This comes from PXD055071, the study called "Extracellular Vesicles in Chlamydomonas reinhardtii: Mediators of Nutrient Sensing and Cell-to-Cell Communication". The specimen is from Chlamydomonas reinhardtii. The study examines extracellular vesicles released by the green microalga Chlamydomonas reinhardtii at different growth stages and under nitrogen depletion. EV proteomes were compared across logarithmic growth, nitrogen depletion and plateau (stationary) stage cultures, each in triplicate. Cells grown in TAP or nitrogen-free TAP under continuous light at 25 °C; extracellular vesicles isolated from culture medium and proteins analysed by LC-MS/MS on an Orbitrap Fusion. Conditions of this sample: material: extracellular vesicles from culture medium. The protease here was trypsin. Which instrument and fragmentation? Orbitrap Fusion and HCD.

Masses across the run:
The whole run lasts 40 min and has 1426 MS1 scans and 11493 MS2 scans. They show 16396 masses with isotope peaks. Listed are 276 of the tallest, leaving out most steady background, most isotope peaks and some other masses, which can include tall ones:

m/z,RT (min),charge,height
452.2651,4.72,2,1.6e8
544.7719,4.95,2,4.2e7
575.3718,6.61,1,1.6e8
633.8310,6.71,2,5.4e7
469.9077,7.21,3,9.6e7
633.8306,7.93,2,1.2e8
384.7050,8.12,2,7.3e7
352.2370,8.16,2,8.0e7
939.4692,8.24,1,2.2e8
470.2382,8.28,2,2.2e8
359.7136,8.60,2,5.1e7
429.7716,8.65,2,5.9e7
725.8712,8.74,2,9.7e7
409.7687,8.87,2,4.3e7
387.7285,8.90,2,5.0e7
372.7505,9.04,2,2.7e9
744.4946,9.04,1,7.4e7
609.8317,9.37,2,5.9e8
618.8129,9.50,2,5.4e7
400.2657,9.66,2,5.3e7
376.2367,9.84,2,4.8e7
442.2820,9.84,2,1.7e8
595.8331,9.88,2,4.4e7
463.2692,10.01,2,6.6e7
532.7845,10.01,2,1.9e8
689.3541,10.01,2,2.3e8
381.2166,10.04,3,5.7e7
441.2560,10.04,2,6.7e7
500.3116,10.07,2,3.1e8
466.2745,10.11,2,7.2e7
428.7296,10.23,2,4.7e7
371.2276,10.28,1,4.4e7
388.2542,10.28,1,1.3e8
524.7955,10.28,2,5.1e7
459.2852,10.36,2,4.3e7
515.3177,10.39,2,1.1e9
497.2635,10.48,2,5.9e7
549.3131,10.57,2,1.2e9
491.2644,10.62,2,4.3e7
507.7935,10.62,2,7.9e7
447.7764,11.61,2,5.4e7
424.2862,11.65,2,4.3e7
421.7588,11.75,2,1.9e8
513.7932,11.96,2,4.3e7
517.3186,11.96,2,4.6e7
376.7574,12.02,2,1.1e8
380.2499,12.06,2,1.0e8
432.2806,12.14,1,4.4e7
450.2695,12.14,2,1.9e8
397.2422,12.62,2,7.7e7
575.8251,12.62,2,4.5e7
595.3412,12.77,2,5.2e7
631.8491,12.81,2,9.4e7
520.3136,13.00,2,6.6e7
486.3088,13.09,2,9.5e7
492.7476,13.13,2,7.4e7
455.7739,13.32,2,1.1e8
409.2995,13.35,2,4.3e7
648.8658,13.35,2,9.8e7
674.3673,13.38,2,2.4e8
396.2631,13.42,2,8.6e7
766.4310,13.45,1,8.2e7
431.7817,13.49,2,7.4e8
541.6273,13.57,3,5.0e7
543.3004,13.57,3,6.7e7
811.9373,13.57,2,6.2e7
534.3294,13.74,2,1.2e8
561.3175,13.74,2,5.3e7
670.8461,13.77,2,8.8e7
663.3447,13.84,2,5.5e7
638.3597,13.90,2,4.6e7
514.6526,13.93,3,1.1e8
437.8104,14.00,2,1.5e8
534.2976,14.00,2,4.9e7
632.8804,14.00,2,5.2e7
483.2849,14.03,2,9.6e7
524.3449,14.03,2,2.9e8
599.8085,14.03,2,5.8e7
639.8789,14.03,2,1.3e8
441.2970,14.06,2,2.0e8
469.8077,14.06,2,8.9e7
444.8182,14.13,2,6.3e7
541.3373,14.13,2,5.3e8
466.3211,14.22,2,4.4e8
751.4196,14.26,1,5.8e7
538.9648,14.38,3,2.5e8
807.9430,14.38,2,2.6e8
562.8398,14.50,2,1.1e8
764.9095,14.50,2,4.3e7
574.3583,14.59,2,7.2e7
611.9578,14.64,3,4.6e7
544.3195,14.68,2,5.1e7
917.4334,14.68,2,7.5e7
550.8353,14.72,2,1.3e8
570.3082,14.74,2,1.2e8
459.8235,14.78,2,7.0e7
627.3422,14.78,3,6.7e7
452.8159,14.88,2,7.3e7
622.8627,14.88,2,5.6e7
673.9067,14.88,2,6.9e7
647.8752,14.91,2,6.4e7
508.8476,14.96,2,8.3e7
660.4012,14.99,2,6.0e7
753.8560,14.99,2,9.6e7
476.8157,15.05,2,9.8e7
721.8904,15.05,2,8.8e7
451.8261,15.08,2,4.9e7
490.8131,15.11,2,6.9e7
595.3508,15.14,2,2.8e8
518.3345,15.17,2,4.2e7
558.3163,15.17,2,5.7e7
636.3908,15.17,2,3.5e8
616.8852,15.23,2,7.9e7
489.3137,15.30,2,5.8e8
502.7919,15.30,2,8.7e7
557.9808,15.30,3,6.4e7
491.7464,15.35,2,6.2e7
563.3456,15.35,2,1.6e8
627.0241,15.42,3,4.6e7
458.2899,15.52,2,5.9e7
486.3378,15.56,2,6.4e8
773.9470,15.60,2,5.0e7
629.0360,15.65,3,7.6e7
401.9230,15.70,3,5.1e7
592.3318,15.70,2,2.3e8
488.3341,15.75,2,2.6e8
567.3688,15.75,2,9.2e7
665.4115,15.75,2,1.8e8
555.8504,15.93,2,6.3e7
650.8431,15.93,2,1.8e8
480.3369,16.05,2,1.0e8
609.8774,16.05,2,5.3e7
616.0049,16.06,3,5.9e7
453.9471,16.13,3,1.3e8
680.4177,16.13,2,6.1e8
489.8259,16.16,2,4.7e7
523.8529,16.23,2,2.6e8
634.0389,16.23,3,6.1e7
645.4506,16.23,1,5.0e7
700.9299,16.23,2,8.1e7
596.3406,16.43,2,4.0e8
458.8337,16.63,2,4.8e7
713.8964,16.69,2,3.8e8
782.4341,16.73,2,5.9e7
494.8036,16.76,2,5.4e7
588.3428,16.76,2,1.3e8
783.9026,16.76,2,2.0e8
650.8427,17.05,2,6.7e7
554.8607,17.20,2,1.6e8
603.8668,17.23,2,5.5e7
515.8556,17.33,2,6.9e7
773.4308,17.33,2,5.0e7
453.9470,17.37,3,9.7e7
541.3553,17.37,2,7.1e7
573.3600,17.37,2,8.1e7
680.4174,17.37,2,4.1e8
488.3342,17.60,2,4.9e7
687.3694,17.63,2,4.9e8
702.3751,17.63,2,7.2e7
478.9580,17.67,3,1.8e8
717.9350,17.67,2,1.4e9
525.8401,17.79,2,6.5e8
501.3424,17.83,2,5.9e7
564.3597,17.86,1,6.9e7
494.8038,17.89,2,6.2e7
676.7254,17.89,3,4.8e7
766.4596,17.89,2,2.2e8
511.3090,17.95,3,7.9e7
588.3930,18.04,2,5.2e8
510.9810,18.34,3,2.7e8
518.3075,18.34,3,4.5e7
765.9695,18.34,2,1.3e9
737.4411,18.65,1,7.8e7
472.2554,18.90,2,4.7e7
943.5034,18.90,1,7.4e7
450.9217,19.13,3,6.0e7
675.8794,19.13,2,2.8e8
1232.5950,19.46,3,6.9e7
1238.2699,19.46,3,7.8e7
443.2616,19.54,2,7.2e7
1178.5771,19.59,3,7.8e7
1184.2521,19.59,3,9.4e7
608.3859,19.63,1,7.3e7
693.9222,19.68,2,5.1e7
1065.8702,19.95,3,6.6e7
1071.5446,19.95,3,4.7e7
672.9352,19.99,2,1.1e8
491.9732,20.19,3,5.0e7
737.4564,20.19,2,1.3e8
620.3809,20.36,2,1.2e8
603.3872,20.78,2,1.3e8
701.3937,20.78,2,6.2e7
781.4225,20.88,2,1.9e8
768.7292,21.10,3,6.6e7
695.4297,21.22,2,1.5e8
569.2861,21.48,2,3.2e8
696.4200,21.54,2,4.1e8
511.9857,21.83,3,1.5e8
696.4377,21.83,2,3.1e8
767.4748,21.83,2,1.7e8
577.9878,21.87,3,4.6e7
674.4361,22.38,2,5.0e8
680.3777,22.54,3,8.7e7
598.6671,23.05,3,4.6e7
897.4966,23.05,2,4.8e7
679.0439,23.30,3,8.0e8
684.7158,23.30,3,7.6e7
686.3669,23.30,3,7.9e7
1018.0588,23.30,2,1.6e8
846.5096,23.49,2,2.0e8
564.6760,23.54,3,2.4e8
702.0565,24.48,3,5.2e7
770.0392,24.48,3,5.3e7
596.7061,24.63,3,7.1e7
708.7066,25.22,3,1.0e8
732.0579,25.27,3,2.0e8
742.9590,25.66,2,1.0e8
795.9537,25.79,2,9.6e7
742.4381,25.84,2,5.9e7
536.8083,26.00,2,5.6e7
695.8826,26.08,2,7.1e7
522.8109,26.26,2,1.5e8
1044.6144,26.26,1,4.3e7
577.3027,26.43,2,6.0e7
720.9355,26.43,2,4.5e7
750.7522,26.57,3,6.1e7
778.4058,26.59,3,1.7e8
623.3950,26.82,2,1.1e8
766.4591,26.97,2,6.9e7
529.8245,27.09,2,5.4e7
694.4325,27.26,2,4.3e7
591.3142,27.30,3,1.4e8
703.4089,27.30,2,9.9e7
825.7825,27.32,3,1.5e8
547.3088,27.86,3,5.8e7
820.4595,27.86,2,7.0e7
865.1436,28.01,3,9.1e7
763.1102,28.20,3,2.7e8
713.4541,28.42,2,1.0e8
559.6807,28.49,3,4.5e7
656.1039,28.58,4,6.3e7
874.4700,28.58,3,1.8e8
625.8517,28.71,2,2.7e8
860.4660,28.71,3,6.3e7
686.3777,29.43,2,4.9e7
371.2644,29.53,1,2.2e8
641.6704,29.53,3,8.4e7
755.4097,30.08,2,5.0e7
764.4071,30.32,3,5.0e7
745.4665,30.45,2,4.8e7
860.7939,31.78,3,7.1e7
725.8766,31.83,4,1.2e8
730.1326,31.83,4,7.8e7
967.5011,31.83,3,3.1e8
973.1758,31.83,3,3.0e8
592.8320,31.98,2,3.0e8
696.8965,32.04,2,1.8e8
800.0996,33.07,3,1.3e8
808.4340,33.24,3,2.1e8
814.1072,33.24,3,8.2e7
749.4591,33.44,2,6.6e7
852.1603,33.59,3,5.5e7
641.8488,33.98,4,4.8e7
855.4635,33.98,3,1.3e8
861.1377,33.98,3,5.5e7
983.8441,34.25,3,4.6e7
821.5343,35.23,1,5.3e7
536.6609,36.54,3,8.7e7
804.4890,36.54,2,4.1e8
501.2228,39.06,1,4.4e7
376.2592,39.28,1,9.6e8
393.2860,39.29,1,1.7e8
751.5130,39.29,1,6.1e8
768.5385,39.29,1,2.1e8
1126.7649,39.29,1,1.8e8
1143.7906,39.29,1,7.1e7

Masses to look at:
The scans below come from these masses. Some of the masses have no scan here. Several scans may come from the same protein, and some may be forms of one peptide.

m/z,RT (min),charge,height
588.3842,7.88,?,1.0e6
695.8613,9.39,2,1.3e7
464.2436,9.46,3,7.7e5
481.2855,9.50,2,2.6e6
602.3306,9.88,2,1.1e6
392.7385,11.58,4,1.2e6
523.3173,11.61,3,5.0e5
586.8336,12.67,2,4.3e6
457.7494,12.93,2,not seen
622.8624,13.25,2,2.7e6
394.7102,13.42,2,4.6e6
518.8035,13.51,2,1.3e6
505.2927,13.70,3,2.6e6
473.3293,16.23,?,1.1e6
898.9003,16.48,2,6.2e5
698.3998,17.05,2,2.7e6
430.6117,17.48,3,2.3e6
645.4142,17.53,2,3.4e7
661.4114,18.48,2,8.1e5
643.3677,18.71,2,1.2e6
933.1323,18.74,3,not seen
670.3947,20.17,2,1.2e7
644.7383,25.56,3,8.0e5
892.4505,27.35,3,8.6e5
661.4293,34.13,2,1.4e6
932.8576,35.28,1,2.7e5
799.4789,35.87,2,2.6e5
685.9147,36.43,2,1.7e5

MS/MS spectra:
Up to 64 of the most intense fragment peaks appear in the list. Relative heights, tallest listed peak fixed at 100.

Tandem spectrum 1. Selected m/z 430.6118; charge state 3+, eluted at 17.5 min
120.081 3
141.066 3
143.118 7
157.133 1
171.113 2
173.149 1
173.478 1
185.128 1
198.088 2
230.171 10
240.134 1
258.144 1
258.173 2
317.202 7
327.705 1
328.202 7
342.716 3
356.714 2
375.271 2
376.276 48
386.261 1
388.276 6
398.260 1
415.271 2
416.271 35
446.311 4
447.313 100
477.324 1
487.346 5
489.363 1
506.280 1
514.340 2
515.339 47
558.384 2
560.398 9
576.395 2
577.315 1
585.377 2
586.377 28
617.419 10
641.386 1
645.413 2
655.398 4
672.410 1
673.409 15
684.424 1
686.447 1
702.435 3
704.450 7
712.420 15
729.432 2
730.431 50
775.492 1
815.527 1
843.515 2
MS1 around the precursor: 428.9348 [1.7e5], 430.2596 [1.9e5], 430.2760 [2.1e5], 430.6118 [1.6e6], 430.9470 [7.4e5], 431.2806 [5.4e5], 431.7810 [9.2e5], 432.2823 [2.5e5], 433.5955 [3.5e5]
Peaks accounted for:
y1 +K[TMT6plex] 376.28
y2 +A 447.31
y3 +L 560.40
y4 +G 617.42
y5 +S 704.45
y6 +A 775.49
b1 +[TMT6plex]-S 317.20
b2 +V 416.27
b3 +V 515.34
b4 +A 586.38
b5 +S 673.41
b6 +G 730.43
b7 +L 843.52
y5-H2O 686.45
b2-H2O 398.26
b5-H2O 655.40
b6-H2O 712.42
a2 388.28
a3 487.35
a4 558.38
a6 702.44
prec^2 645.41
int(VA-CO) 143.12
int(LA-CO) 157.13
int(VA) 171.11
int(LA) 185.13
int(VAS-H2O) 240.13
int(VAS) 258.14
whole tag 230.17
Matches:
1. [TMT6plex]-SVVASGLAK[TMT6plex] [almost certain, 99%]

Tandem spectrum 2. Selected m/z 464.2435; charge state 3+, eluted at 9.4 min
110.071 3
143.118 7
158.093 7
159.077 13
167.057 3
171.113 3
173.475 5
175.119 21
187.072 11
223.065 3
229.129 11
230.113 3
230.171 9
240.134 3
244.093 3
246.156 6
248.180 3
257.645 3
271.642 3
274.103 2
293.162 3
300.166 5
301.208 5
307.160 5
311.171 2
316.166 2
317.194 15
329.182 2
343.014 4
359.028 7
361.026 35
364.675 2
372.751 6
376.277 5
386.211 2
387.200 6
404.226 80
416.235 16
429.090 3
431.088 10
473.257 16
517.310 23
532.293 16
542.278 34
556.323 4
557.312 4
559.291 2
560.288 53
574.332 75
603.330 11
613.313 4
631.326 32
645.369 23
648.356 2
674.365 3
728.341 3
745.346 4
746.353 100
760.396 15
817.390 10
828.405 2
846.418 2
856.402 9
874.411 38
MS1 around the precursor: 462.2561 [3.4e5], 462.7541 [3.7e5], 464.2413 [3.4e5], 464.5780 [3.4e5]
Peaks accounted for:
y1 +R 175.12
y2 +A 246.16
y3 +A 317.19
y4 +S 404.23
y5 +L 517.31
y6 +G 574.33
y7 +A 645.37
y8 +D 760.40
b1 +[TMT6plex]-A 301.21
b2 +D 416.24
b3 +G 473.26
b4 +S 560.29
b5 +A 631.33
b6 +D 746.35
b7 +A 817.39
b8 +G 874.41
y1-NH3 158.09
y2-NH3 229.13
y3-NH3 300.17
y4-H2O 386.21
y4-NH3 387.20
y6-H2O 556.32
b4-H2O 542.28
b5-H2O 613.31
b6-H2O 728.34
b8-H2O 856.40
a4 532.29
a5 603.33
a8 846.42
int(GL-CO) 143.12
int(SA) 159.08
int(GL) 171.11
int(AD) 187.07
int(SAA) 230.11
int(DAG) 244.09
int(SAD) 274.10
int(AGLS) 329.18
whole tag 230.17
Matches:
1. [TMT6plex]-ADGSADAGLSAAR [almost certain, 99%]

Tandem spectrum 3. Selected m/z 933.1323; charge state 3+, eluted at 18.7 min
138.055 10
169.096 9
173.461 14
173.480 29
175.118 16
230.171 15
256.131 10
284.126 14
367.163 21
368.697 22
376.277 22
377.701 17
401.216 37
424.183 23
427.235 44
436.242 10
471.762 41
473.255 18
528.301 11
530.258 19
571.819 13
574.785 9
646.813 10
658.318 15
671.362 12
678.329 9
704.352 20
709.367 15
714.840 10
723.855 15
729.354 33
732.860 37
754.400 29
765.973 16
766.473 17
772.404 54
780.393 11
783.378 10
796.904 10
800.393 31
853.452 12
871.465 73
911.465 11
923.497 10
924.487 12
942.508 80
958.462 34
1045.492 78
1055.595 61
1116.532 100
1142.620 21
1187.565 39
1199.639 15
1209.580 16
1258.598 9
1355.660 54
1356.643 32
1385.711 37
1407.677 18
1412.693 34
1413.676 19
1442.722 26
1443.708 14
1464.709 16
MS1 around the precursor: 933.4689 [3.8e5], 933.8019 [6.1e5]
Peaks accounted for:
y1 +R 175.12
y3 +PE 401.22
y4 +E 530.26
y5 +Q 658.32
y6 +A 729.35
y7 +A 800.39
y9 +SA 958.46
y10 +S 1045.49
y11 +A 1116.53
y12 +A 1187.57
y13 +A 1258.60
y14 +P 1355.66
y14^2 678.33
y15 +G 1412.69
b3 +[TMT6plex]-GDA 473.26
b5 +PT 671.36
b6 +T 772.40
b7 +V 871.47
b8 +A 942.51
b9 +L 1055.60
b10 +S 1142.62
b11 +G 1199.64
b13 +GE 1385.71
b14 +G 1442.72
b6-H2O 754.40
b7-H2O 853.45
b8-H2O 924.49
int(AP) 169.10
int(DAP) 284.13
whole tag 230.17
Matches:
1. [TMT6plex]-GDAPTTVALSGGEGPAAASSAAAQEPER [almost certain, 99%]

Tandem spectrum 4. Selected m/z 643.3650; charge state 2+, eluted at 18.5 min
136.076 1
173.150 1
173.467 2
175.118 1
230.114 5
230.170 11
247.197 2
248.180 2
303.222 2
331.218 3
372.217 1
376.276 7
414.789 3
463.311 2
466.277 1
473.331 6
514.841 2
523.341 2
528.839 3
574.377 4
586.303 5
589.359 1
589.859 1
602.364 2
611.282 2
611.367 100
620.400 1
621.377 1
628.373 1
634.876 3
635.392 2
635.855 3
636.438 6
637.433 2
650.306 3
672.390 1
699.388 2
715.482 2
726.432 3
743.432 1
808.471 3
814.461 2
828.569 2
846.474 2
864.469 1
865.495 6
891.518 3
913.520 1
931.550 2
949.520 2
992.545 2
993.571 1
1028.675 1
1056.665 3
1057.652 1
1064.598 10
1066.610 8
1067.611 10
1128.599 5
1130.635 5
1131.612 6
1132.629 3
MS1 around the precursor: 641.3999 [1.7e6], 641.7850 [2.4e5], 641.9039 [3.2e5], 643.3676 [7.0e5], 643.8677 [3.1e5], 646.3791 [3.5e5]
Peaks accounted for:
y1 +K[TMT6plex] 376.28
y2 +F 523.34
y3 +I 636.44
y5 +GD 808.47
b1 +[TMT6plex]-T 331.22
b4 +M[Oxidation]GD 650.31
y6-CH4SO 891.52
b4-CH4SO 586.30
b5-CH4SO 699.39
a1 303.22
prec-CH4SO^2 611.37
whole tag 230.17
Matches:
1. [TMT6plex]-TM[Oxidation]GDIFK[TMT6plex] [highly likely, 90%]

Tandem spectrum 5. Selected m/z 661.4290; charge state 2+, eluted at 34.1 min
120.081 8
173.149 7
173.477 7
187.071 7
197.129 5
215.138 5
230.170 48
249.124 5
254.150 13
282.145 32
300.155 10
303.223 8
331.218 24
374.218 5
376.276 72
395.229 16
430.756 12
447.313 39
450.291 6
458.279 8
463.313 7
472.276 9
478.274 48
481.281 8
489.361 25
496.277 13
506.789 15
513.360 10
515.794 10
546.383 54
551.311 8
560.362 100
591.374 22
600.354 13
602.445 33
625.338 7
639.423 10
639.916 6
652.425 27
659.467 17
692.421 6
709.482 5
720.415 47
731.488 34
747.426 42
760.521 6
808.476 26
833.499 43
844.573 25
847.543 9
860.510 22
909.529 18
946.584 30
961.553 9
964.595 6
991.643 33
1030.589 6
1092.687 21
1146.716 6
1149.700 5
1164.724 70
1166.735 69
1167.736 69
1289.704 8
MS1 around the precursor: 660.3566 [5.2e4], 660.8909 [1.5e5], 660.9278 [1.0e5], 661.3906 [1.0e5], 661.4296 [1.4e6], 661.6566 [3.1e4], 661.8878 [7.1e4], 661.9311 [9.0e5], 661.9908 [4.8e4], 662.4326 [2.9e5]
Peaks accounted for:
y1 +K[TMT6plex] 376.28
y2 +I 489.36
y3 +L 602.45
y4 +E 731.49
y5 +L 844.57
y6 +F 991.64
b1 +[TMT6plex]-T 331.22
b3 +FL 591.37
b4 +E 720.42
b5 +L 833.50
b6 +I 946.58
a1 303.22
a2 450.29
a4 692.42
prec-H2O^2 652.43
immonium F 120.08
whole tag 230.17
Matches:
1. [TMT6plex]-TFLELIK[TMT6plex] [about even, 60%]
2. [TMT6plex]-TFIELIK[TMT6plex] [about even, 40%]

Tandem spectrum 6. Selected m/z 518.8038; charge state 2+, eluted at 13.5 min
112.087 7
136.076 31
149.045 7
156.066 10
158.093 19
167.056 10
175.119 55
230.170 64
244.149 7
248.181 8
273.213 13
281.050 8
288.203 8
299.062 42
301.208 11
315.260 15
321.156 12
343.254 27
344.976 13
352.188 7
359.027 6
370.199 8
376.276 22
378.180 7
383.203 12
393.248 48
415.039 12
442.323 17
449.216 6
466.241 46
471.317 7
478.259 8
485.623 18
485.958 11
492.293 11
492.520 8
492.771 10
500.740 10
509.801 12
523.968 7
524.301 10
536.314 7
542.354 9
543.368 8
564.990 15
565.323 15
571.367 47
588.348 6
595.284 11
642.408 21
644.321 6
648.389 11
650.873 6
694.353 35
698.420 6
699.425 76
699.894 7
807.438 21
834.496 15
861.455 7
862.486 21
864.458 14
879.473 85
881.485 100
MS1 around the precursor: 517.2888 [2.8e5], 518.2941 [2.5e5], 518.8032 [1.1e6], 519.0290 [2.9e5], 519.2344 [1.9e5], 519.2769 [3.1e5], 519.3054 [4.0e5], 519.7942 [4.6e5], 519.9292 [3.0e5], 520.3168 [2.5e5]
Peaks accounted for:
y1 +R 175.12
y4 +AGY 466.24
y5 +E 595.28
y6 +V 694.35
b1 +[TMT6plex]-L 343.25
b2 +V 442.32
b3 +E 571.37
b4 +A 642.41
b5 +G 699.43
b6 +Y 862.49
y1-NH3 158.09
y2-NH3 321.16
y3-NH3 378.18
y4-NH3 449.22
a1 315.26
a3 543.37
a6 834.50
prec-H2O^2 509.80
immonium R-NH3 112.09
immonium Y 136.08
whole tag 230.17
Matches:
1. [TMT6plex]-LVEAGYR [highly likely, 90%]

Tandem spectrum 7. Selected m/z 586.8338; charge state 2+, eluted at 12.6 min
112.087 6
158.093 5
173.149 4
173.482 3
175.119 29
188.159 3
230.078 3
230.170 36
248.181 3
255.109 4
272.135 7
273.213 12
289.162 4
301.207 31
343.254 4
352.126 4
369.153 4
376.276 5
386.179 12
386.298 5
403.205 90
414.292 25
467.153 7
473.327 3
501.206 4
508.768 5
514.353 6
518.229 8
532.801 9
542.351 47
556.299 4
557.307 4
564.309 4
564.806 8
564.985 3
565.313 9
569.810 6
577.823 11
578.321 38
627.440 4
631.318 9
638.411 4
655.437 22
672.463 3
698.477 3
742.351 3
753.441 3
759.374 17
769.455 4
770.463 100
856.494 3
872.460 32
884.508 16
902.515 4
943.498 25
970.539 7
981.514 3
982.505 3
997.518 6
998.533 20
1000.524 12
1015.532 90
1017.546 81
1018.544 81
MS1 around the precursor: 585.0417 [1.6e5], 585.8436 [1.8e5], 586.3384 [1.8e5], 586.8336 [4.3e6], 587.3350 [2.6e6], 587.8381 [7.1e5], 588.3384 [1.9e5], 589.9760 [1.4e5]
Peaks accounted for:
y1 +R 175.12
y2 +N 289.16
y3 +N 403.21
y4 +D 518.23
y5 +L 631.32
y6 +Q 759.37
y7 +L 872.46
b1 +[TMT6plex]-A 301.21
b2 +L 414.29
b3 +Q 542.35
b4 +L 655.44
b5 +D 770.46
b6 +N 884.51
y1-NH3 158.09
y2-NH3 272.14
y3-NH3 386.18
y4-NH3 501.21
y6-NH3 742.35
b4-NH3 638.41
b5-NH3 753.44
b7-NH3 981.51
a1 273.21
a2 386.30
a3 514.35
a4 627.44
prec-H2O^2 577.82
prec-NH3^2 578.32
int(DN) 230.08
immonium R-NH3 112.09
whole tag 230.17
Matches:
1. [TMT6plex]-ALQLDNNR [almost certain, 99%]

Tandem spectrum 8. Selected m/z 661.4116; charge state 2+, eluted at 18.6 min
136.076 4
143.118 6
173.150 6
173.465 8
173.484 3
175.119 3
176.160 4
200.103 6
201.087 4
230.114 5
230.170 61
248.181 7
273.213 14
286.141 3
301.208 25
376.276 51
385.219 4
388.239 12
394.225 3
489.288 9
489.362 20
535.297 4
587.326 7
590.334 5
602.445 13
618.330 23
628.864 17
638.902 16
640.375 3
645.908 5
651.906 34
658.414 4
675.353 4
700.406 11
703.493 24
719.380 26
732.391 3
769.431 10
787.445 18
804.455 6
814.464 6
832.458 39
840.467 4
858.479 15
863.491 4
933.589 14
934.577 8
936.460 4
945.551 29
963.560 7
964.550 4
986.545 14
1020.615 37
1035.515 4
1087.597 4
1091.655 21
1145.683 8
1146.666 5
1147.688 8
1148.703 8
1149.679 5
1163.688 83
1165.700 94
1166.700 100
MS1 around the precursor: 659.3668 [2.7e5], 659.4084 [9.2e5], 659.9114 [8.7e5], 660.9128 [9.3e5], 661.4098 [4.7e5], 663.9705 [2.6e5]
Peaks accounted for:
y1 +K[TMT6plex] 376.28
y2 +L 489.36
y3 +L 602.45
y4 +T 703.49
y6 +TE 933.59
y7 +S 1020.62
b1 +[TMT6plex]-A 301.21
b2 +S 388.24
b3 +T 489.29
b4 +E 618.33
b5 +T 719.38
b6 +L 832.46
b7 +L 945.55
a1 273.21
a4 590.33
prec-H2O^2 651.91
whole tag 230.17
Matches:
1. [TMT6plex]-ASTETLLK[TMT6plex] with an M+1 precursor [almost certain, 99%]

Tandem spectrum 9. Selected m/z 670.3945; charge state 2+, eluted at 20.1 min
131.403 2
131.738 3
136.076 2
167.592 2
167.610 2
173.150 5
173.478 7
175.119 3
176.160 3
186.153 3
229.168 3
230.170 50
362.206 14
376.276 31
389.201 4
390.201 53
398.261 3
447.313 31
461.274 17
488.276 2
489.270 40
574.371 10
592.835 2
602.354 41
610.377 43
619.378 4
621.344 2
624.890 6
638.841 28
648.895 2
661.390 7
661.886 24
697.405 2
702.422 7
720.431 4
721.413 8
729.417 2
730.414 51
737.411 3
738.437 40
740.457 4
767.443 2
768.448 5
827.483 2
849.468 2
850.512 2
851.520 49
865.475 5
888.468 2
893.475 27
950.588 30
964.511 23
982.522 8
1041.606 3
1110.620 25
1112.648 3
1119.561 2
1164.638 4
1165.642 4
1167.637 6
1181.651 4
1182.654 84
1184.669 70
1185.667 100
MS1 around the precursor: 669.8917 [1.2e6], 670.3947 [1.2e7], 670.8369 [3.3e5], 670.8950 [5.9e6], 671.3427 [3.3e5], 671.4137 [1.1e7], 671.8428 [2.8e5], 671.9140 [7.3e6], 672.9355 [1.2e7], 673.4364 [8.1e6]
Peaks accounted for:
y1 +K[TMT6plex] 376.28
y2 +A 447.31
y3 +Y 610.38
y4 +Q 738.44
y5 +L 851.52
y6 +V 950.59
b1 +[TMT6plex]-C[Carbamidomethyl] 390.20
b2 +V 489.27
b3 +L 602.35
b4 +Q 730.41
b5 +Y 893.48
b6 +A 964.51
y4-NH3 721.41
a1 362.21
a2 461.27
a4 702.42
prec-H2O^2 661.39
prec-NH3^2 661.89
immonium Y 136.08
whole tag 230.17
Matches:
1. [TMT6plex]-C[Carbamidomethyl]VLQYAK[TMT6plex] [almost certain, 99%]

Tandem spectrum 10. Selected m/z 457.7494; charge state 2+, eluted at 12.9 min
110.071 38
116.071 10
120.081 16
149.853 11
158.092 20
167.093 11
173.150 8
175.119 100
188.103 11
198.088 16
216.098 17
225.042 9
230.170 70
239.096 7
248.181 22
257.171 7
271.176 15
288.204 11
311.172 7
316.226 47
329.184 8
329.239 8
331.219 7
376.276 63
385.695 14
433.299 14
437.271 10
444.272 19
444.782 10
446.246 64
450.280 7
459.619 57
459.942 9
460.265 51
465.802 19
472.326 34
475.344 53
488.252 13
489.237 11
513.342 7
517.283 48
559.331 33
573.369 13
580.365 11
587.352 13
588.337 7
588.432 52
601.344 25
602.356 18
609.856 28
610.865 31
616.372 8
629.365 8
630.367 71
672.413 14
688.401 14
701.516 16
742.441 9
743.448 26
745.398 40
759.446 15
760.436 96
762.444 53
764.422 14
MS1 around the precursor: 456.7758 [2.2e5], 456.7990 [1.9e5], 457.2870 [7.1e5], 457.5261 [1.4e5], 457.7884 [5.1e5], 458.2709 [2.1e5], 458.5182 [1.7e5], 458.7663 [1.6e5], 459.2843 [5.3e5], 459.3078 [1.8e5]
Peaks accounted for: none
Matches: unidentified

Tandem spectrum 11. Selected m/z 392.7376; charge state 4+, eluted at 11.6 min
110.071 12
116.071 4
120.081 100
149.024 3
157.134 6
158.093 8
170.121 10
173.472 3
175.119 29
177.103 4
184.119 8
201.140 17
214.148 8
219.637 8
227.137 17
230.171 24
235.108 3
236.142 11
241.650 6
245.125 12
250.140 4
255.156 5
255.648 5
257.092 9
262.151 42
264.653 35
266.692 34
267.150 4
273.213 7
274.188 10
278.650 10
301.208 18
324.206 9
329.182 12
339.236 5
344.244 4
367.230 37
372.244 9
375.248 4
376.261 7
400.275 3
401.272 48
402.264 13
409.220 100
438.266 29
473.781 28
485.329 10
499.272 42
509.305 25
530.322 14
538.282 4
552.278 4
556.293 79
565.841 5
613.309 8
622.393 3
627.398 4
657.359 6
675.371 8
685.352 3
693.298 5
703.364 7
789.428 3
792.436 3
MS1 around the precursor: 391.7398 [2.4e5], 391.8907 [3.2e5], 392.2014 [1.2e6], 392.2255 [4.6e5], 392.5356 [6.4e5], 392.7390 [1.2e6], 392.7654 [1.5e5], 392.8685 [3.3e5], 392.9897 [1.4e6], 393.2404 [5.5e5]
Peaks accounted for:
y1 +R 175.12
y2^2 +K[TMT6plex] 266.69
y3^2 +D 324.21
y6^2 +ALD 473.78
y7^2 +I 530.32
y8^2 +A 565.84
b1 +[TMT6plex]-H 367.23
b1^2 184.12
b2 +A 438.27
b2^2 219.64
b3 +A 509.31
b3^2 255.16
b4 +I 622.39
y1-NH3 158.09
a1 339.24
immonium H 110.07
whole tag 230.17
Matches:
1. [TMT6plex]-HAAIALDDK[TMT6plex]R [almost certain, 98%]

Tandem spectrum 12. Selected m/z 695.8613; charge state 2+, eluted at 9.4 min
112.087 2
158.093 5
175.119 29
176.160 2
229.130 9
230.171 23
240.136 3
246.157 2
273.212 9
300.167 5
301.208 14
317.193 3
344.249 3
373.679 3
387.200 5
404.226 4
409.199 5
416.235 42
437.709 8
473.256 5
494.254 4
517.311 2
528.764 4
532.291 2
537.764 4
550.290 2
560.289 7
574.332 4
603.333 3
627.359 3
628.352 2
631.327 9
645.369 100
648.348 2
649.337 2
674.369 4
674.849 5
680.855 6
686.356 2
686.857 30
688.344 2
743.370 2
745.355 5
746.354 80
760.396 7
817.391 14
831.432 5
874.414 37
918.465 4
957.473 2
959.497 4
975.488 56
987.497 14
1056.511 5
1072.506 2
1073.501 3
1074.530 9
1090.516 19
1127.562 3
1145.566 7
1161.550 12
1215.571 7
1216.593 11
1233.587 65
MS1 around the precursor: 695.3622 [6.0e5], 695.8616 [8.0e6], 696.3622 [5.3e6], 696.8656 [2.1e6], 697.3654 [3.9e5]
Same neutral mass as scan 2, at another charge and at about the same time. Recurring here: scan 2's y1, y2, y3, y4, y5, y6, y7 and y8.
Peaks accounted for:
y1 +R 175.12
y2 +A 246.16
y3 +A 317.19
y4 +S 404.23
y5 +L 517.31
y6 +G 574.33
y7 +A 645.37
y8 +D 760.40
y9 +A 831.43
y10 +S 918.47
y11 +G 975.49
y12 +D 1090.52
b1 +[TMT6plex]-A 301.21
b2 +D 416.24
b3 +G 473.26
b4 +S 560.29
b5 +A 631.33
b6 +D 746.35
b7 +A 817.39
b8 +G 874.41
b9 +L 987.50
b10 +S 1074.53
b11 +A 1145.57
b12 +A 1216.59
y1-NH3 158.09
y2-NH3 229.13
y3-NH3 300.17
y4-NH3 387.20
y7-H2O 627.36
y8-NH3 743.37
y11-H2O 957.47
y12-H2O 1072.51
b10-H2O 1056.51
b11-H2O 1127.56
a1 273.21
a4 532.29
a5 603.33
a9 959.50
prec-H2O^2 686.86
immonium R-NH3 112.09
whole tag 230.17
y12-H2O M+1 1073.50
Matches:
1. [TMT6plex]-ADGSADAGLSAAR [almost certain, 99%]

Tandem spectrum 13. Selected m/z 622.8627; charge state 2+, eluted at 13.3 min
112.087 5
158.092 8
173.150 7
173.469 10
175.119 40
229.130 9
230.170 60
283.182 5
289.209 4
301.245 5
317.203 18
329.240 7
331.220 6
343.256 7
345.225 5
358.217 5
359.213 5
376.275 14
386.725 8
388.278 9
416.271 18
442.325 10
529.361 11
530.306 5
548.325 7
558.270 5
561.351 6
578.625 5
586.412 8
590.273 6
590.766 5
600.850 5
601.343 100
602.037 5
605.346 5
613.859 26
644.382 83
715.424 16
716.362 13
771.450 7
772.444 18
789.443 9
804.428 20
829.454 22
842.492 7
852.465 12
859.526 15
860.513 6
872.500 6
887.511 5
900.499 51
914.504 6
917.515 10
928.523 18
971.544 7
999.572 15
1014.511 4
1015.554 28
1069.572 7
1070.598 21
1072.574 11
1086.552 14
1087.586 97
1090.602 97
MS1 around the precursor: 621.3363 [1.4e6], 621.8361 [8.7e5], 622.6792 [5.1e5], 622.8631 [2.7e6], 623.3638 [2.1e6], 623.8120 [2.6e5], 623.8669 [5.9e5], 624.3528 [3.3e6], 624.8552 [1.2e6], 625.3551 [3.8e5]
Peaks accounted for:
y1 +R 175.12
y3 +VA 345.23
y5 +GQ 530.31
y6 +A 601.34
y8 +ID 829.45
y9 +V 928.52
b1 +[TMT6plex]-S 317.20
b2 +V 416.27
b3 +I 529.36
b4 +D 644.38
b5 +A 715.42
b6 +G 772.44
b7 +Q 900.50
b8 +V 999.57
b9 +A 1070.60
y1-NH3 158.09
y2-NH3 229.13
a1 289.21
a2 388.28
a7 872.50
prec-H2O^2 613.86
immonium R-NH3 112.09
whole tag 230.17
Matches:
1. [TMT6plex]-SVIDAGQVAR [almost certain, 99%]

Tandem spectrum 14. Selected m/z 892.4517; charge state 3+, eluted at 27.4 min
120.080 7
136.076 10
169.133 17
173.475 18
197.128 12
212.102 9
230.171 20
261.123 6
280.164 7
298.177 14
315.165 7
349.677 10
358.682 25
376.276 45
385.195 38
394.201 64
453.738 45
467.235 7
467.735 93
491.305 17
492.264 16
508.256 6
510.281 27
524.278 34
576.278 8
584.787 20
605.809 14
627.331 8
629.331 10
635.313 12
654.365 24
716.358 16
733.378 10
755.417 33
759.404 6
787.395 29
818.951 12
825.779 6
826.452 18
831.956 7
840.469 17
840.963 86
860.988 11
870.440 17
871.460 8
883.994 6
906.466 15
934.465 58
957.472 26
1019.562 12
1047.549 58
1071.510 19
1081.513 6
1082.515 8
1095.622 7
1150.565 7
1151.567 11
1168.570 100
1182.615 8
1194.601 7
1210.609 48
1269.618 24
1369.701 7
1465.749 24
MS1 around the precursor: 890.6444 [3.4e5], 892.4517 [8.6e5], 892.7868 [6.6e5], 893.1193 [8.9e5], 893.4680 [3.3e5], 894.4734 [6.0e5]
Peaks accounted for:
y1 +K[TMT6plex] 376.28
y2 +D 491.31
y3 +Y 654.37
y4 +T 755.42
y5 +D 870.44
y6 +S 957.47
y7 +N 1071.51
y8 +P 1168.57
y8^2 584.79
y9 +T 1269.62
y9^2 635.31
y11 +PV 1465.75
y11^2 733.38
y13^2 +IY 871.46
b2 +[TMT6plex]-FD 492.26
b3 +H 629.33
b3^2 315.17
b4 +S 716.36
b4^2 358.68
b5 +A 787.40
b5^2 394.20
b6 +F 934.47
b6^2 467.74
b7 +I 1047.55
b7^2 524.28
b8 +Y 1210.61
b8^2 605.81
y8-H2O 1150.57
y8-NH3^2 576.28
b4-H2O^2 349.68
b5-H2O^2 385.20
a5 759.40
a6 906.47
a8 1182.62
int(PV-CO) 169.13
int(PV) 197.13
int(PN) 212.10
int(YP) 261.12
int(PVT-H2O) 280.16
int(PVT) 298.18
immonium F 120.08
immonium Y 136.08
whole tag 230.17
Matches:
1. [TMT6plex]-FDHSAFIYPVTPNSDTYDK[TMT6plex] [almost certain, 99%]

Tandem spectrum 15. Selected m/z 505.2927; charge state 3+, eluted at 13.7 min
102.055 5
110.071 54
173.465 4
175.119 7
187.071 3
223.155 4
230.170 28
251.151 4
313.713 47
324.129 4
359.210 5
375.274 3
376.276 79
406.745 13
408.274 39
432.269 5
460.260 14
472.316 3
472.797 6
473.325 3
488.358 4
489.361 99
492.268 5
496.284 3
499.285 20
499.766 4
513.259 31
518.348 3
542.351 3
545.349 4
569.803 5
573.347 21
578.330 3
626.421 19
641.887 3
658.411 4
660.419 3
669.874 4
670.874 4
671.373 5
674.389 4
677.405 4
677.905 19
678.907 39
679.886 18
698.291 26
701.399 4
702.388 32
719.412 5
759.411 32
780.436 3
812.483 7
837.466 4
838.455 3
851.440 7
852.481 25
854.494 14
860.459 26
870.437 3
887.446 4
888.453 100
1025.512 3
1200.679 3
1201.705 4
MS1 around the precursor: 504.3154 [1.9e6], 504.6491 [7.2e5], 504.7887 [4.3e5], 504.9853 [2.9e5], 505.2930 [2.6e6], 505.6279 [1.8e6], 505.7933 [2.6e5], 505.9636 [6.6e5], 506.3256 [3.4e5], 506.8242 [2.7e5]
Peaks accounted for:
y1 +K[TMT6plex] 376.28
y2 +L 489.36
y3 +H 626.42
y3^2 313.71
y5 +GE 812.48
y5^2 406.75
y8^2 +TLE 578.33
b1 +[TMT6plex]-E 359.21
b2 +T 460.26
b3 +L 573.35
b4 +E 702.39
b5 +G 759.41
b6 +E 888.45
b7 +H 1025.51
b7^2 513.26
b8^2 +L 569.80
b6-H2O 870.44
a2 432.27
a3 545.35
a4 674.39
a6 860.46
prec-H2O^3 499.29
int(EG) 187.07
int(HL-CO) 223.16
int(HL) 251.15
int(GEH) 324.13
immonium E 102.06
immonium H 110.07
whole tag 230.17
Matches:
1. [TMT6plex]-ETLEGEHLK[TMT6plex] [almost certain, 99%]

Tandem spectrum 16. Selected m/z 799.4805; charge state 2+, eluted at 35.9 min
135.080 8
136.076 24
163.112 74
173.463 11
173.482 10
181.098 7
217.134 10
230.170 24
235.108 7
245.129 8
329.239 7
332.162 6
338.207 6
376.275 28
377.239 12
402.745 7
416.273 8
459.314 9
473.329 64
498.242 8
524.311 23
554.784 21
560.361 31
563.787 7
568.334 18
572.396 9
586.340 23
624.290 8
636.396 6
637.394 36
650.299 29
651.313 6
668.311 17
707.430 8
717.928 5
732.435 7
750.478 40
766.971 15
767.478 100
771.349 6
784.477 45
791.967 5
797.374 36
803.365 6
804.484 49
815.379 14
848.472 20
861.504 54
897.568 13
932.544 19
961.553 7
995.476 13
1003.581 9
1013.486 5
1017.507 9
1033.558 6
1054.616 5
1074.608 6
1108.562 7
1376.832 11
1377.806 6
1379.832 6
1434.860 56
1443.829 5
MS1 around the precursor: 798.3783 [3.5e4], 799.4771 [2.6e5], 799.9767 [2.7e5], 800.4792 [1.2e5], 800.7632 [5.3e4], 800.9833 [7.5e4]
Peaks accounted for:
y1 +K[TMT6plex] 376.28
y3 +M[Oxidation]L 636.40
y5 +PD 848.47
y6 +I 961.55
b1 +[TMT6plex]-F 377.24
b2 +F 524.31
b3 +I 637.39
b4 +I 750.48
y3-CH4SO 572.40
y5-CH4SO 784.48
prec-CH4SO^2 767.48
whole tag 230.17
Matches:
1. [TMT6plex]-FFIIPDM[Oxidation]LK[TMT6plex] [highly likely, 90%]

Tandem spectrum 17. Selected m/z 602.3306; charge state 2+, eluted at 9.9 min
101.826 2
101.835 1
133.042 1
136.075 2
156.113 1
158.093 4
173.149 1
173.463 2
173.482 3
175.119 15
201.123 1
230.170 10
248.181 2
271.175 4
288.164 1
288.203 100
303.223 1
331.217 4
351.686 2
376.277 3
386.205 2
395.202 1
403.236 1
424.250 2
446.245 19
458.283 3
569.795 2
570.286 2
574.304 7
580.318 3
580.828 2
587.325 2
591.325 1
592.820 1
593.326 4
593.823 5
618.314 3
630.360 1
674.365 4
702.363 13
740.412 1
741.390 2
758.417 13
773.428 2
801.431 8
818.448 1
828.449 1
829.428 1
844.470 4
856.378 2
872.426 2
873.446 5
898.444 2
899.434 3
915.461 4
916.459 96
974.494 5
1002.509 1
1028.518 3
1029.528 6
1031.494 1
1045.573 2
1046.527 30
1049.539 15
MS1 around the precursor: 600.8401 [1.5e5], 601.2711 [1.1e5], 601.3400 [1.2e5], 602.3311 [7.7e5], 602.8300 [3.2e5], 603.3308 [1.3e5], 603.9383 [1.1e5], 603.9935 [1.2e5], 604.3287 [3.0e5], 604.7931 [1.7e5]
Peaks accounted for:
y1 +R 175.12
y2 +L 288.20
y5 +QVD 630.36
y6 +Q 758.42
y7 +D 873.45
b1 +[TMT6plex]-T 331.22
b2 +D 446.25
b3 +Q 574.30
b4 +Q 702.36
b5 +V 801.43
b6 +D 916.46
y1-NH3 158.09
y2-NH3 271.18
y3-NH3 386.21
y6-H2O 740.41
y6-NH3 741.39
b6-H2O 898.44
b6-NH3 899.43
a1 303.22
a4 674.37
prec-H2O^2 593.33
prec-NH3^2 593.82
whole tag 230.17
Matches:
1. [TMT6plex]-TDQQVDLR [almost certain, 98%]

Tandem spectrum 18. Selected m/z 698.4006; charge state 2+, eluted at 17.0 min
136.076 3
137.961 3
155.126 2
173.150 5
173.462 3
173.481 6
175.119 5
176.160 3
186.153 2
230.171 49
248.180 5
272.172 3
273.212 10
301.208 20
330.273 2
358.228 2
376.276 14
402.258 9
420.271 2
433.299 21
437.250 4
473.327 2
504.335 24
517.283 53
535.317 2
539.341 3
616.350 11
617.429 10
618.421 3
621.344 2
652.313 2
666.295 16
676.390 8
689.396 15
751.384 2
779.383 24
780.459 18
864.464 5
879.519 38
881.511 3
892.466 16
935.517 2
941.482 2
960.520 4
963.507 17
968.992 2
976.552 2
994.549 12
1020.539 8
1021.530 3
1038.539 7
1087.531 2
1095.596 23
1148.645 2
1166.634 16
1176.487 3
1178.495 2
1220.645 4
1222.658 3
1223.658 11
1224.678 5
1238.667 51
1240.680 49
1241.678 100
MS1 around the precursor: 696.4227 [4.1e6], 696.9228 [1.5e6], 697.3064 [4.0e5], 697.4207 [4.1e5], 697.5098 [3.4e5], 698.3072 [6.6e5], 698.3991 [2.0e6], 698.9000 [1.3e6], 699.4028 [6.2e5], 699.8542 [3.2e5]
Peaks accounted for:
y1 +K[TMT6plex] 376.28
y2 +G 433.30
y3 +A 504.34
y5 +M[Dioxidation]I 780.46
y6 +V 879.52
y7 +D 994.55
y8 +T 1095.60
b1 +[TMT6plex]-A 301.21
b2 +T 402.26
b3 +D 517.28
b4 +V 616.35
b5 +M[Dioxidation] 779.38
b6 +I 892.47
b7 +A 963.51
a1 273.21
a5 751.38
prec-H2O^2 689.40
whole tag 230.17
Matches:
1. [TMT6plex]-ATDVM[Dioxidation]IAGK[TMT6plex] [highly likely, 90%]

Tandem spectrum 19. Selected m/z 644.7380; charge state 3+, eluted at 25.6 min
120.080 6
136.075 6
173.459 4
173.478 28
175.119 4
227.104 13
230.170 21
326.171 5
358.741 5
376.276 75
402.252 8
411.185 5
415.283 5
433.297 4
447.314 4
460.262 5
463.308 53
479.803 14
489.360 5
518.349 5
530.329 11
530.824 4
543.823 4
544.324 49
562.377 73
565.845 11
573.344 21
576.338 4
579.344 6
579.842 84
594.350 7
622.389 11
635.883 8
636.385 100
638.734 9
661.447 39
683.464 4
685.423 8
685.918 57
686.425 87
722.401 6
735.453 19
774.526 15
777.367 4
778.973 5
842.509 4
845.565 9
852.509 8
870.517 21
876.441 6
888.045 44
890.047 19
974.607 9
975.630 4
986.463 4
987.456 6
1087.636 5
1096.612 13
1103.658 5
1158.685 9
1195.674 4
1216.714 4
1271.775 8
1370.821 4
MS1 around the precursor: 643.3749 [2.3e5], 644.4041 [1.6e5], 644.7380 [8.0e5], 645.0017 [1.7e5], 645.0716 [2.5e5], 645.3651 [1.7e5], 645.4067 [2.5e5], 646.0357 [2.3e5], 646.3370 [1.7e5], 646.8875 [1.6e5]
Peaks accounted for:
y1 +K[TMT6plex] 376.28
y2 +S 463.31
y3 +V 562.38
y4 +V 661.45
y5 +L 774.53
y6 +A 845.57
y7 +E 974.61
y8 +E 1103.66
y9 +L 1216.71
b2^2 +[TMT6plex]-K[TMT6plex]E 358.74
b3^2 +L 415.28
b4^2 +E 479.80
b5 +E 1087.64
b5^2 544.32
b6 +A 1158.69
b6^2 579.84
b7 +L 1271.78
b7^2 636.39
b8 +V 1370.82
b8^2 685.92
b9^2 +V 735.45
b10^2 +S 778.97
y8-NH3^2 543.82
prec-H2O^3 638.73
whole tag 230.17
b8^2 M+1 686.43
Matches:
1. [TMT6plex]-K[TMT6plex]ELEEALVVSK[TMT6plex] [almost certain, 99%]

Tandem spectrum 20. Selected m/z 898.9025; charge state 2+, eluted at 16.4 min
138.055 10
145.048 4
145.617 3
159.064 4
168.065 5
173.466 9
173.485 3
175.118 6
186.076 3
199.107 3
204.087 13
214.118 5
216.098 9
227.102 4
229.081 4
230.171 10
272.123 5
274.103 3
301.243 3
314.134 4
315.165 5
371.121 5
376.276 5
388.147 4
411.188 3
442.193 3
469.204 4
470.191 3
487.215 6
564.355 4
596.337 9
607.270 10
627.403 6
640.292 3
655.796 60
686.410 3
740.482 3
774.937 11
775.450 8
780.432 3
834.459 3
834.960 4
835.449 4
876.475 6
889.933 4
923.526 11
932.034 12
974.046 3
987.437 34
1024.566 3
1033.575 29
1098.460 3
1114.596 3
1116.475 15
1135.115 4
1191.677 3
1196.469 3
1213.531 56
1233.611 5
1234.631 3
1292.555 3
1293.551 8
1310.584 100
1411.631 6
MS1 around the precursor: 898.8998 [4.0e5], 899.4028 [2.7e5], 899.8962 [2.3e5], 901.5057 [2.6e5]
Peaks accounted for:
y1 +R 175.12
y5 640.29
y8 +SPY 987.44
y9 +E 1116.48
y10 +P 1213.53
y10^2 607.27
y11 +P 1310.58
y11^2 655.80
y12 +T 1411.63
b3 +GDV 272.12
b5 +NT 487.22
y9-H2O 1098.46
y11-NH3 1293.55
b5-H2O 469.20
b5-NH3 470.19
int(TP) 199.11
int(VN) 214.12
int(NT) 216.10
int(PE) 227.10
int(PES) 314.13
int(VNT) 315.17
int(PPES) 411.19
Matches:
1. GDVNTPPESPYSC[Carbamidomethyl]AFR [almost certain, 99%]

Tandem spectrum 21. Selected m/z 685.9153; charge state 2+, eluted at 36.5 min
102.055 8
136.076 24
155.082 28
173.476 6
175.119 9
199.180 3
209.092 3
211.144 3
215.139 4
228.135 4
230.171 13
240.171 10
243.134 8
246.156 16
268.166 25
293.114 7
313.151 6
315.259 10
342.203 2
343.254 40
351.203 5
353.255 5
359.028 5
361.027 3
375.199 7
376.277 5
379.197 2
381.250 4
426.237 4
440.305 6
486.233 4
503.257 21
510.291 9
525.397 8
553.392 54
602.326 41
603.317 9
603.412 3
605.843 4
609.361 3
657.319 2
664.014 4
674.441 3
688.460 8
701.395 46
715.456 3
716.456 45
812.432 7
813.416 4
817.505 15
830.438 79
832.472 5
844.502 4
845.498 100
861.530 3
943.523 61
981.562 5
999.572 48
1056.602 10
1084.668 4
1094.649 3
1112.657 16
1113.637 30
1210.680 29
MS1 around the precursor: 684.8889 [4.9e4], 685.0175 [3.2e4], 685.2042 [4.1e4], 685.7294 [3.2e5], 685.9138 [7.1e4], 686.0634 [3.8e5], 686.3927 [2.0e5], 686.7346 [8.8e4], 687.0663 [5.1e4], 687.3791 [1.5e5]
Peaks accounted for: none
Matches: unknown
Some peaks fit a peptide that may have been co-isolated: [TMT6plex]-LPIYEPGLLEVVQEAR [z=3] - y1 175.12, y2 246.16, y3 375.20, b2 440.31, y4 503.26, b3 553.39, y5 602.33, y6 701.40, b4 716.46, y7 830.44, b5 845.50, y8 943.52, b7 999.57, y9 1056.60, b8 1112.66, y11 1210.68

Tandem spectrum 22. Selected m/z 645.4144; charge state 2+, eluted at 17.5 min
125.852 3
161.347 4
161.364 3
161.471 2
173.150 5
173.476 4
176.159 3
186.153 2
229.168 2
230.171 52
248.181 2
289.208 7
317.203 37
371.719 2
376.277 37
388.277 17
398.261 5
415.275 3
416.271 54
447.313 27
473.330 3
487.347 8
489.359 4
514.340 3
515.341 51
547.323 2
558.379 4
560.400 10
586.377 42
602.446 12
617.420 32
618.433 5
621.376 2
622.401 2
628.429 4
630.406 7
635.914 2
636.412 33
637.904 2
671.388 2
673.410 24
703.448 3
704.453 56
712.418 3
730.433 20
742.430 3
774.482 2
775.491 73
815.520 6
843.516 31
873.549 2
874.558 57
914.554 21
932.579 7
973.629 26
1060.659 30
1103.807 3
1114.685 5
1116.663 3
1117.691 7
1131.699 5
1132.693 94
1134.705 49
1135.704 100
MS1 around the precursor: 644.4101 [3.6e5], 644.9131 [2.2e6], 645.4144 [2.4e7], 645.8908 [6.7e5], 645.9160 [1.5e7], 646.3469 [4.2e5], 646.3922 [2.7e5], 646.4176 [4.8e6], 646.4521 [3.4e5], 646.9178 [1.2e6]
Same neutral mass as scan 1, in a different charge state and at about the same time. The peaks in common include scan 1's b6, b7, y1, y2, y3, y4, y5 and y6.
Peaks accounted for:
y1 +K[TMT6plex] 376.28
y2 +A 447.31
y3 +L 560.40
y4 +G 617.42
y5 +S 704.45
y6 +A 775.49
y7 +V 874.56
y8 +V 973.63
b1 +[TMT6plex]-S 317.20
b2 +V 416.27
b3 +V 515.34
b4 +A 586.38
b5 +S 673.41
b6 +G 730.43
b7 +L 843.52
b8 +A 914.55
b2-H2O 398.26
b6-H2O 712.42
a1 289.21
a2 388.28
a3 487.35
a4 558.38
a7 815.52
prec-H2O^2 636.41
whole tag 230.17
Matches:
1. [TMT6plex]-SVVASGLAK[TMT6plex] [almost certain, 99%]

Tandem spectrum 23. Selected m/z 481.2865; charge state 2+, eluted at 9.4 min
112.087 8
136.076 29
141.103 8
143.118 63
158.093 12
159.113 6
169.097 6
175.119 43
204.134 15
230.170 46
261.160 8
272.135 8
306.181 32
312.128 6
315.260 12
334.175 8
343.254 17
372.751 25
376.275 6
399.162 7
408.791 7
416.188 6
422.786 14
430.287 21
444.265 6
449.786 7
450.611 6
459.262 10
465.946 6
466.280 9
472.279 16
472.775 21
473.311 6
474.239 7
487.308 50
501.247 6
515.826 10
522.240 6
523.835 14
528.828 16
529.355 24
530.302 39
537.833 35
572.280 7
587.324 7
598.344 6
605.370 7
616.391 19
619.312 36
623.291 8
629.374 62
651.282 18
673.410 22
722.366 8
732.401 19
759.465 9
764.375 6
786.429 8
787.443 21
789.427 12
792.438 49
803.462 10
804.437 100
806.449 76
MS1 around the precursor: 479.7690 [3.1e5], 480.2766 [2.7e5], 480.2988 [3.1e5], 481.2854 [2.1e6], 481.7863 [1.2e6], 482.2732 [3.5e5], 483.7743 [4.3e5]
Peaks accounted for:
y1 +R 175.12
y6 619.31
b1 +[TMT6plex]-L 343.25
b2 +S 430.29
b3 +V 529.36
b4 +S 616.39
b5 +G 673.41
y1-NH3 158.09
y2-NH3 272.14
y4-NH3 416.19
a1 315.26
prec-H2O^2 472.28
prec-NH3^2 472.78
immonium R-NH3 112.09
whole tag 230.17
Matches:
1. [TMT6plex]-LSVSGNR [highly likely, 90%]

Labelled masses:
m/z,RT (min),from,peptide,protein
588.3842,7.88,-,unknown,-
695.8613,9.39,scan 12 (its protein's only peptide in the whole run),[TMT6plex]-ADGSADAGLSAAR,Hydroxyproline-rich cell wall protein (A0A2K3CPW4) (rests on one peptide)
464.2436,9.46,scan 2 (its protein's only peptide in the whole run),[TMT6plex]-ADGSADAGLSAAR,Hydroxyproline-rich cell wall protein (A0A2K3CPW4) (rests on one peptide)
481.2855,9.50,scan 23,[TMT6plex]-LSVSGNR,Disease resistance R13L4/SHOC-2-like LRR domain-containing protein (A0A2K3D326)
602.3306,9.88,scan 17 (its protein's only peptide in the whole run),[TMT6plex]-TDQQVDLR,Signal recognition particle 9 kDa protein (A8IY91) (rests on one peptide)
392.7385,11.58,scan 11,[TMT6plex]-HAAIALDDK[TMT6plex]R,ODA11
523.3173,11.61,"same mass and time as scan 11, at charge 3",[TMT6plex]-HAAIALDDK[TMT6plex]R,ODA11
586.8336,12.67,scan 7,[TMT6plex]-ALQLDNNR,Disease resistance R13L4/SHOC-2-like LRR domain-containing protein (A0A2K3D326)
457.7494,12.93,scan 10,unknown,-
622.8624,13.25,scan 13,[TMT6plex]-SVIDAGQVAR,ODA11
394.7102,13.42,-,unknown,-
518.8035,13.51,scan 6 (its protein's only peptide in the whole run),[TMT6plex]-LVEAGYR,O-fucosyltransferase family protein (A0A2K3E3J2) (rests on one peptide)
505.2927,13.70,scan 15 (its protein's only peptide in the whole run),[TMT6plex]-ETLEGEHLK[TMT6plex],Eukaryotic translation initiation factor 3 subunit A (A0A2K3CZ51) (rests on one peptide)
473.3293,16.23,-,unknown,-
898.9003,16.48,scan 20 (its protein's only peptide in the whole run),GDVNTPPESPYSC[Carbamidomethyl]AFR,SRCR domain-containing protein (A8I0W3) (rests on one peptide)
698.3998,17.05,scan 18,[TMT6plex]-ATDVM[Dioxidation]IAGK[TMT6plex],Adenosylhomocysteinase (A8IXE0)
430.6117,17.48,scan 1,[TMT6plex]-SVVASGLAK[TMT6plex],METM
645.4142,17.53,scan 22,[TMT6plex]-SVVASGLAK[TMT6plex],METM
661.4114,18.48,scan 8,[TMT6plex]-ASTETLLK[TMT6plex] with an M+1 precursor,ODA11
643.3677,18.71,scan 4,[TMT6plex]-TM[Oxidation]GDIFK[TMT6plex],ODA11
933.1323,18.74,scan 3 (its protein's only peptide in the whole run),[TMT6plex]-GDAPTTVALSGGEGPAAASSAAAQEPER,JmjC domain-containing protein (A0A2K3DXE4) (rests on one peptide)
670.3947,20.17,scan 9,[TMT6plex]-C[Carbamidomethyl]VLQYAK[TMT6plex],Uncharacterized protein (A8HPJ5)
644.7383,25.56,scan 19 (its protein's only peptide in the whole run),[TMT6plex]-K[TMT6plex]ELEEALVVSK[TMT6plex],Uncharacterized protein (A0A2K3DV42) (rests on one peptide)
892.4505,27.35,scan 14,[TMT6plex]-FDHSAFIYPVTPNSDTYDK[TMT6plex],ODA11
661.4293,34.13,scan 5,[TMT6plex]-TFLELIK[TMT6plex] (I or L uncertain),ODA11
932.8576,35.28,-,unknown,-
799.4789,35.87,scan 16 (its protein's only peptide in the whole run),[TMT6plex]-FFIIPDM[Oxidation]LK[TMT6plex],Small nuclear ribonucleoprotein Sm D3 (A8I0E2) (rests on one peptide)
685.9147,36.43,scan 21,unknown,-

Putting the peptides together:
- Scans 4, 5, 8, 11, 13 and 14: 6 peptides of Dynein alpha chain, flagellar outer arm (ODA11, Q39610). These scans cover residues 77-86, 181-199, 951-958, 1750-1756, 2935-2941 and 3119-3128 of its 4499 residues.
- Scans 7 and 23: 2 peptides of Disease resistance R13L4/SHOC-2-like LRR domain-containing protein (CHLRE_12g503600v5, A0A2K3D326). These scans cover residues 135-141 and 203-210 of its 286 residues.